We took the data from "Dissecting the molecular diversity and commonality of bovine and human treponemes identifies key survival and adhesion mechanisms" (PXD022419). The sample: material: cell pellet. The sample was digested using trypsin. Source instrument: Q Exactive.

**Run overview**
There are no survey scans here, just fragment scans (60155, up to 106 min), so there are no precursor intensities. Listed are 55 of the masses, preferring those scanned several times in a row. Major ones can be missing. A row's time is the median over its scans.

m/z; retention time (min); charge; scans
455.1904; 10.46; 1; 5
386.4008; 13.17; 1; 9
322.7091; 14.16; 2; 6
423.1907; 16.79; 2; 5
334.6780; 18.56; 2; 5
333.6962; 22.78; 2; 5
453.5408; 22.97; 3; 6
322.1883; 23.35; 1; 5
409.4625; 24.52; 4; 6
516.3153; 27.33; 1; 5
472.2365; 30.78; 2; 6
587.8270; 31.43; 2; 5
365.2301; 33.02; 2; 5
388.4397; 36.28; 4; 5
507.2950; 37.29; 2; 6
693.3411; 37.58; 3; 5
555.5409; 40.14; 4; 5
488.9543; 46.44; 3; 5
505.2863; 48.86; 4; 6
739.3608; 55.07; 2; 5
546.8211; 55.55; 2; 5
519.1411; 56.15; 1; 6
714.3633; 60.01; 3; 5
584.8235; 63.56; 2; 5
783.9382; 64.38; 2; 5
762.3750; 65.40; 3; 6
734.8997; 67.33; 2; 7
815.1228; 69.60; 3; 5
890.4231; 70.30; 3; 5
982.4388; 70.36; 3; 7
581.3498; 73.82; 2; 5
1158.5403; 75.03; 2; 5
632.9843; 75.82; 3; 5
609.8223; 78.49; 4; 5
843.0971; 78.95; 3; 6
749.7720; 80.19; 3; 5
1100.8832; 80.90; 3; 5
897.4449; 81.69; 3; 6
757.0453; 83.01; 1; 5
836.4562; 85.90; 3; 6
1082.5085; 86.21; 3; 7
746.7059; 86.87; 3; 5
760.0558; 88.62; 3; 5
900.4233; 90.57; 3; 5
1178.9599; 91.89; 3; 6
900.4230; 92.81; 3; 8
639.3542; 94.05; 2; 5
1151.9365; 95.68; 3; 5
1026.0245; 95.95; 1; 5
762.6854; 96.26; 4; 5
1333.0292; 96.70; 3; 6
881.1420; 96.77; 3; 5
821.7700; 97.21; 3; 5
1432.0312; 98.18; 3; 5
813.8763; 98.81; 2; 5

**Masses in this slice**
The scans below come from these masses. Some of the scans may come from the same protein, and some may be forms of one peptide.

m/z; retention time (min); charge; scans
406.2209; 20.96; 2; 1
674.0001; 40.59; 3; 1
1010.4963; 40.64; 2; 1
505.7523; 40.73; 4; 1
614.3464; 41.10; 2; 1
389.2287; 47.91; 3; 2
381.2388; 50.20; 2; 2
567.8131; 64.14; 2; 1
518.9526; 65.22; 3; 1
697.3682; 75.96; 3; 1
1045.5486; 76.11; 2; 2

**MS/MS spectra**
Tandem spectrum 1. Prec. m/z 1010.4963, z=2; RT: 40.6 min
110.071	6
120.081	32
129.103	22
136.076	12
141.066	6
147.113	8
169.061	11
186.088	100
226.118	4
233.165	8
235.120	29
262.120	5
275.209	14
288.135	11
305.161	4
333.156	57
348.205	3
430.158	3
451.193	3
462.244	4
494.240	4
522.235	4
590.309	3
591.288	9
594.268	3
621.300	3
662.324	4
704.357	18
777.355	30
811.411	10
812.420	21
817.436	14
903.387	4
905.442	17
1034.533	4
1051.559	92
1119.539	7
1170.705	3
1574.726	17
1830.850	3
Proposed peptides:
* ANFLGSYTDPHINEADKK (prob. 99%)
Annotation: 110.07 is Imm-H, 120.08 is Imm-F, 129.10 is y1-H2O, 136.08 is Imm-Y, 147.11 is y1, 169.06 is b2-NH3, 186.09 is b2, 235.12 is internal PH, 262.12 is internal NF, 275.21 is y2, 305.16 is a3, 333.16 is b3, 348.21 is internal PHI, 430.16 is internal NEAD, 451.19 is internal TDPH, 462.24 is internal PHIN, 494.24 is internal HINE, 590.31 is y5, 591.29 is internal PHINE, 662.32 is internal PHINEA, 704.36 is y6, 817.44 is y7, 1034.53 is y9-NH3, 1051.56 is y9, 1574.73 is y14

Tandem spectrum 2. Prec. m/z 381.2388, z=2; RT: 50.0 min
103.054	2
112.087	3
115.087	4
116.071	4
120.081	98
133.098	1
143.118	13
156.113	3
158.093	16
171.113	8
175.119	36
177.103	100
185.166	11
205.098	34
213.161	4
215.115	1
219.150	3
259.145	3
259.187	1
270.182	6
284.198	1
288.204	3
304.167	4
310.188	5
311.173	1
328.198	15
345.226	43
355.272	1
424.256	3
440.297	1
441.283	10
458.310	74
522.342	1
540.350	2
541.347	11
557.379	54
Proposed peptides:
* GFVLGLR (prob. 99%)
Annotation: 112.09 is Imm-R-NH3, 120.08 is Imm-F, 143.12 is internal LG-CO, 158.09 is y1-NH3, 171.11 is internal LG, 175.12 is y1, 177.10 is a2, 185.17 is internal VL-CO, 205.10 is b2, 213.16 is internal VL, 270.18 is internal VLG, 284.20 is internal LGL, 288.20 is y2, 304.17 is b3, 328.20 is y3-NH3, 345.23 is y3, 440.30 is y4-H2O, 441.28 is y4-NH3, 458.31 is y4, 540.35 is y5-NH3, 557.38 is y5

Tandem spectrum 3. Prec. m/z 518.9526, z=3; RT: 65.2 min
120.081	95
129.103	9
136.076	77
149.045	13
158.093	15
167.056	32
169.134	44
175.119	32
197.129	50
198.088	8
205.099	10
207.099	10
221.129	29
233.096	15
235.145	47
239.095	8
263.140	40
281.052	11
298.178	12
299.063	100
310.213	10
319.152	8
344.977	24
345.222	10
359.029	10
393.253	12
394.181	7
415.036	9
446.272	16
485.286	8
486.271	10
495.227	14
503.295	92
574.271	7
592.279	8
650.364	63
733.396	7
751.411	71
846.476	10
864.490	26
Proposed peptides:
* VYMTPVITFGTGLR (prob. 99%)
Annotation: 120.08 is Imm-F, 136.08 is Imm-Y, 158.09 is y1-NH3, 169.13 is internal PV-CO, 175.12 is y1, 197.13 is internal PV, 205.10 is internal FG, 233.10 is internal MT, 235.15 is a2, 263.14 is b2, 298.18 is internal TPV, 310.21 is internal PVI, 345.22 is y3, 394.18 is b3, 446.27 is y4, 485.29 is y5-H2O, 486.27 is y5-NH3, 495.23 is b4, 503.30 is y5, 574.27 is b5-H2O, 592.28 is b5, 650.36 is y6, 733.40 is y7-H2O, 751.41 is y7, 846.48 is y8-H2O, 864.49 is y8

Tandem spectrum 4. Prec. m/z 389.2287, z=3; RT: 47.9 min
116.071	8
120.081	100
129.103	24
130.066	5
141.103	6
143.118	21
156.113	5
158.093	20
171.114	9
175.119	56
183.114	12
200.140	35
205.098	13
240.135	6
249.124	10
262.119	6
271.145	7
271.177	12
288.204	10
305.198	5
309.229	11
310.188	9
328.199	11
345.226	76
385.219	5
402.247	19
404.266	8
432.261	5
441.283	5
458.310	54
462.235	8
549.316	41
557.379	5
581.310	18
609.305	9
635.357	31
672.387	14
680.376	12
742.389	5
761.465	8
Against scan 2, this peptide measures about 404.20 Da heavier. The peaks in common include scan 2's y1, y2, y3, y4 and y5. Moved by the same mass: scan 2's b2 to 609.31 (b5 here).
Proposed peptides:
* FEKGFVLGLR (prob. 99%)
Annotation: 120.08 is Imm-F, 143.12 is internal LG-CO, 158.09 is y1-NH3, 171.11 is internal LG, 175.12 is y1, 205.10 is internal GF, 249.12 is a2, 271.18 is y2-NH3, 288.20 is y2, 328.20 is y3-NH3, 345.23 is y3, 432.26 is internal KGFV, 441.28 is y4-NH3, 458.31 is y4, 462.24 is b4, 557.38 is y5, 581.31 is a5, 609.31 is b5, 761.47 is y7

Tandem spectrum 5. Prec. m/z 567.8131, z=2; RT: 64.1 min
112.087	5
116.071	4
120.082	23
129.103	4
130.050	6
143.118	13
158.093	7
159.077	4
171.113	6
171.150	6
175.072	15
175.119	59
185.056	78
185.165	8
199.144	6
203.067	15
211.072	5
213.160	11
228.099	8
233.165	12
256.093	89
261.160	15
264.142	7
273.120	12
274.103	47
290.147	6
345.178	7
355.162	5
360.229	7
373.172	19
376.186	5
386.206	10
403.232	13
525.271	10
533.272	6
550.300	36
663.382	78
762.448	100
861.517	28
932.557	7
Proposed peptides:
* DSAVVLFLDR (prob. 99%)
Annotation: 112.09 is Imm-R-NH3, 120.08 is Imm-F, 143.12 is internal AV-CO, 158.09 is y1-NH3, 159.08 is internal SA, 171.11 is internal AV, 171.15 is internal VV-CO, 175.07 is a2, 175.12 is y1, 185.06 is b2-H2O, 185.17 is internal VL-CO, 199.14 is internal VV, 203.07 is b2, 213.16 is internal VL, 233.17 is internal LF-CO, 256.09 is b3-H2O, 261.16 is internal LF, 273.12 is y2-NH3, 274.10 is b3, 290.15 is y2, 345.18 is a4, 355.16 is b4-H2O, 360.23 is internal VLF, 373.17 is b4, 376.19 is internal FLD, 386.21 is y3-NH3, 403.23 is y3, 533.27 is y4-NH3, 550.30 is y4, 663.38 is y5, 762.45 is y6, 861.52 is y7, 932.56 is y8

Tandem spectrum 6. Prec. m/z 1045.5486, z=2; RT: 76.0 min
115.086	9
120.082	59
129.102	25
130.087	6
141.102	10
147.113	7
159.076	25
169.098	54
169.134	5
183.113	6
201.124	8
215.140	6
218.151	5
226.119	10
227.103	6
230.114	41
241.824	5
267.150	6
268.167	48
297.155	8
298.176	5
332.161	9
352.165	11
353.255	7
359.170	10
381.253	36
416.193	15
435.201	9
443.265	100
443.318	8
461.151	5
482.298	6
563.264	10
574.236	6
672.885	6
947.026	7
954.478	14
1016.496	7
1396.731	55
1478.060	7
Proposed peptides:
* SAAFFGIPAVIITDEDPQAK (prob. 90%)
Annotation: 120.08 is Imm-F, 129.10 is y1-H2O, 130.09 is y1-NH3, 141.10 is internal PA-CO, 147.11 is y1, 159.08 is b2, 169.10 is internal PA, 201.12 is y2-NH3, 215.14 is internal IT, 218.15 is y2, 226.12 is internal PQ, 230.11 is b3, 268.17 is internal GIP, 297.16 is internal PQA, 352.17 is internal FFG, 359.17 is b4-H2O, 381.25 is internal IPAV, 443.27 is y4, 461.15 is internal TDED, 563.26 is b6-H2O, 1016.50 is y9, 1396.73 is y13

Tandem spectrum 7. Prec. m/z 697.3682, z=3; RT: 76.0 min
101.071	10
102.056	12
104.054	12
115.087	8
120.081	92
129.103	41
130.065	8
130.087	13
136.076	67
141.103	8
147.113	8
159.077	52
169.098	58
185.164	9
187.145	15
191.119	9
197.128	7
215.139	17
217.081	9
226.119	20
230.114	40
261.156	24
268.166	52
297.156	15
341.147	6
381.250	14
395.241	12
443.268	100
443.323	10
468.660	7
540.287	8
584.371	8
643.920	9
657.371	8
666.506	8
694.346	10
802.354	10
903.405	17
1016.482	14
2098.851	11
Same neutral mass as scan 6, in a different charge state and at about the same time. Recurring here: scan 6's b2, b3, y1, y4 and y9.
Proposed peptides:
* SAAFFGIPAVIITDEDPQAK (prob. 90%)
Annotation: 101.07 is Imm-Q, 102.06 is Imm-E, 120.08 is Imm-F, 129.10 is y1-H2O, 130.09 is y1-NH3, 141.10 is internal PA-CO, 147.11 is y1, 159.08 is b2, 169.10 is internal PA, 187.15 is internal IT-CO, 197.13 is internal IT-H2O, 215.14 is internal IT, 217.08 is internal TD, 226.12 is internal PQ, 230.11 is b3, 268.17 is internal GIP, 297.16 is internal PQA, 341.15 is internal DPQ, 381.25 is internal IPAV, 443.27 is y4, 540.29 is y5-H2O, 694.35 is b7, 802.35 is y7, 903.41 is y8, 1016.48 is y9

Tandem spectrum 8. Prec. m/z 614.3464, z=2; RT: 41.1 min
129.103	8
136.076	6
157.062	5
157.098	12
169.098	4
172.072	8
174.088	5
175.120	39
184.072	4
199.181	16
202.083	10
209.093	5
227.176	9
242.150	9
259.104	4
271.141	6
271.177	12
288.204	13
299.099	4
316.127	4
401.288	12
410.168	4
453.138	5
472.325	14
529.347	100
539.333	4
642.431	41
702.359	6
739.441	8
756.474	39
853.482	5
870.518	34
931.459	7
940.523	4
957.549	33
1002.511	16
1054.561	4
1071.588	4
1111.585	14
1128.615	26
Proposed peptides:
* VGNSNNLGAIIR (prob. 99%)
Annotation: 129.10 is a2, 157.10 is b2, 172.07 is internal GN, 174.09 is internal NS-CO, 175.12 is y1, 184.07 is internal NS-H2O, 199.18 is internal II-CO, 202.08 is internal NS, 227.18 is internal II, 242.15 is internal LGA, 259.10 is internal GNS, 271.14 is b3, 271.18 is y2-NH3, 288.20 is y2, 316.13 is internal NSN, 401.29 is y3, 472.33 is y4, 529.35 is y5, 642.43 is y6, 739.44 is y7-NH3, 756.47 is y7, 870.52 is y8, 940.52 is y9-NH3, 957.55 is y9, 1054.56 is y10-NH3, 1071.59 is y10, 1111.59 is y11-NH3, 1128.62 is y11

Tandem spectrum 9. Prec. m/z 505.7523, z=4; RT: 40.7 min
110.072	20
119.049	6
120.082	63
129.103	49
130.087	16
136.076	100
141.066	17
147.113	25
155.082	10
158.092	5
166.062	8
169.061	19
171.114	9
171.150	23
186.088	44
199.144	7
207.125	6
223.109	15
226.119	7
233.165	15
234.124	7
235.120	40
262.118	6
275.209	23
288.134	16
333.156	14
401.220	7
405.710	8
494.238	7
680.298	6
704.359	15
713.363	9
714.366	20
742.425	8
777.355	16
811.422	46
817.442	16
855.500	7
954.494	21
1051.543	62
Same neutral mass as scan 1, in a different charge state and at about the same time. Shared peaks include scan 1's b2, b3, y1, y2, y6 and y7.
Proposed peptides:
* ANFLGSYTDPHINEADKK (prob. 90%)
Annotation: 110.07 is Imm-H, 120.08 is Imm-F, 129.10 is y1-H2O, 130.09 is y1-NH3, 136.08 is Imm-Y, 147.11 is y1, 158.09 is a2, 169.06 is b2-NH3, 171.11 is internal LG, 186.09 is b2, 207.13 is internal PH-CO, 234.12 is internal NF-CO, 235.12 is internal PH, 262.12 is internal NF, 275.21 is y2, 333.16 is b3, 494.24 is internal HINE, 704.36 is y6, 817.44 is y7, 954.49 is y8

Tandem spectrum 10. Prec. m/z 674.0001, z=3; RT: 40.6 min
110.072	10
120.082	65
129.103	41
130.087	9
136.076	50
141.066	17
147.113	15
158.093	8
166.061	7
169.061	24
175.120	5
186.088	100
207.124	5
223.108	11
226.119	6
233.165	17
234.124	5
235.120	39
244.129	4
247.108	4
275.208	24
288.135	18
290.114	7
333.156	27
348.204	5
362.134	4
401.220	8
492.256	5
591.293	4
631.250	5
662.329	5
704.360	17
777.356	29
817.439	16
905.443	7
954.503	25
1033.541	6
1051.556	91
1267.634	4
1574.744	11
The same neutral mass as scan 1, in a different charge state and at about the same time. Shared peaks include scan 1's b2, b3, y1, y2, y6, y7, y9 and y14.
Proposed peptides:
* ANFLGSYTDPHINEADKK (prob. 99%)
Annotation: 110.07 is Imm-H, 120.08 is Imm-F, 129.10 is y1-H2O, 130.09 is y1-NH3, 136.08 is Imm-Y, 147.11 is y1, 158.09 is a2, 169.06 is b2-NH3, 186.09 is b2, 207.12 is internal PH-CO, 235.12 is internal PH, 244.13 is internal DK, 275.21 is y2, 333.16 is b3, 348.20 is internal PHI, 591.29 is internal PHINE, 662.33 is internal PHINEA, 704.36 is y6, 817.44 is y7, 954.50 is y8, 1033.54 is y9-H2O, 1051.56 is y9, 1267.63 is y11, 1574.74 is y14

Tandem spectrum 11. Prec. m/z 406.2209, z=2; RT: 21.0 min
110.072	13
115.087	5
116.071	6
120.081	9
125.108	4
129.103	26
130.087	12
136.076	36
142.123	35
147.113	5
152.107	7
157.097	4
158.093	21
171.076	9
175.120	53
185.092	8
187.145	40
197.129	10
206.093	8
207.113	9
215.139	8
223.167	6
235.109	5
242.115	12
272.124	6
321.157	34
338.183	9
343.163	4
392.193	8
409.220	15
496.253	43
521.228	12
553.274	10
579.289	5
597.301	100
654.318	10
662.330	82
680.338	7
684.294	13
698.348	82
Proposed peptides:
* ITTSAYR (prob. 99%)
Annotation: 136.08 is Imm-Y, 158.09 is y1-NH3, 175.12 is y1, 187.15 is a2, 197.13 is b2-H2O, 207.11 is internal AY-CO, 215.14 is b2, 235.11 is internal AY, 321.16 is y2-NH3, 338.18 is y2, 392.19 is y3-NH3, 409.22 is y3, 496.25 is y4, 579.29 is y5-H2O, 597.30 is y5, 680.34 is y6-H2O, 698.35 is y6

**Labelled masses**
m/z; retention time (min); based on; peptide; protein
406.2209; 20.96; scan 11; ITTSAYR; RNA methyltransferase (A0A0B7GWY4)
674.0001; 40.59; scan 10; ANFLGSYTDPHINEADKK; Outer membrane protein beta-barrel domain-containing protein (A0AAE6M798)
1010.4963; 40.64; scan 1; ANFLGSYTDPHINEADKK; Outer membrane protein beta-barrel domain-containing protein (A0AAE6M798)
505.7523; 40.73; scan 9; ANFLGSYTDPHINEADKK; Outer membrane protein beta-barrel domain-containing protein (A0AAE6M798)
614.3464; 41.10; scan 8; VGNSNNLGAIIR; RNA methyltransferase (A0A0B7GWY4)
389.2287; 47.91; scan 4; FEKGFVLGLR; Outer membrane protein beta-barrel domain-containing protein (A0AAE6M798)
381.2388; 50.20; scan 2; GFVLGLR; Outer membrane protein beta-barrel domain-containing protein (A0AAE6M798)
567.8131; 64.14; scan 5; DSAVVLFLDR; RNA methyltransferase (A0A0B7GWY4)
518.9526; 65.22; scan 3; VYMTPVITFGTGLR; Outer membrane protein beta-barrel domain-containing protein (A0AAE6M798)
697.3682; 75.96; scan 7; SAAFFGIPAVIITDEDPQAK; RNA methyltransferase (A0A0B7GWY4)
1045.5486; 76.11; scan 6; SAAFFGIPAVIITDEDPQAK; RNA methyltransferase (A0A0B7GWY4)

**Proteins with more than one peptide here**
- Scans 1, 2, 3, 4, 9 and 10: 4 peptides of Outer membrane protein beta-barrel domain-containing protein (FUT82_05695, A0AAE6M798, Treponema phagedenis). These scans cover residues 23-50 and 124-137 of its 293 residues.
- Scans 5, 6, 7, 8 and 11: 4 peptides of RNA methyltransferase (FUT82_13340, A0A0B7GWY4, Treponema phagedenis). These scans cover residues 98-146 of its 254 residues.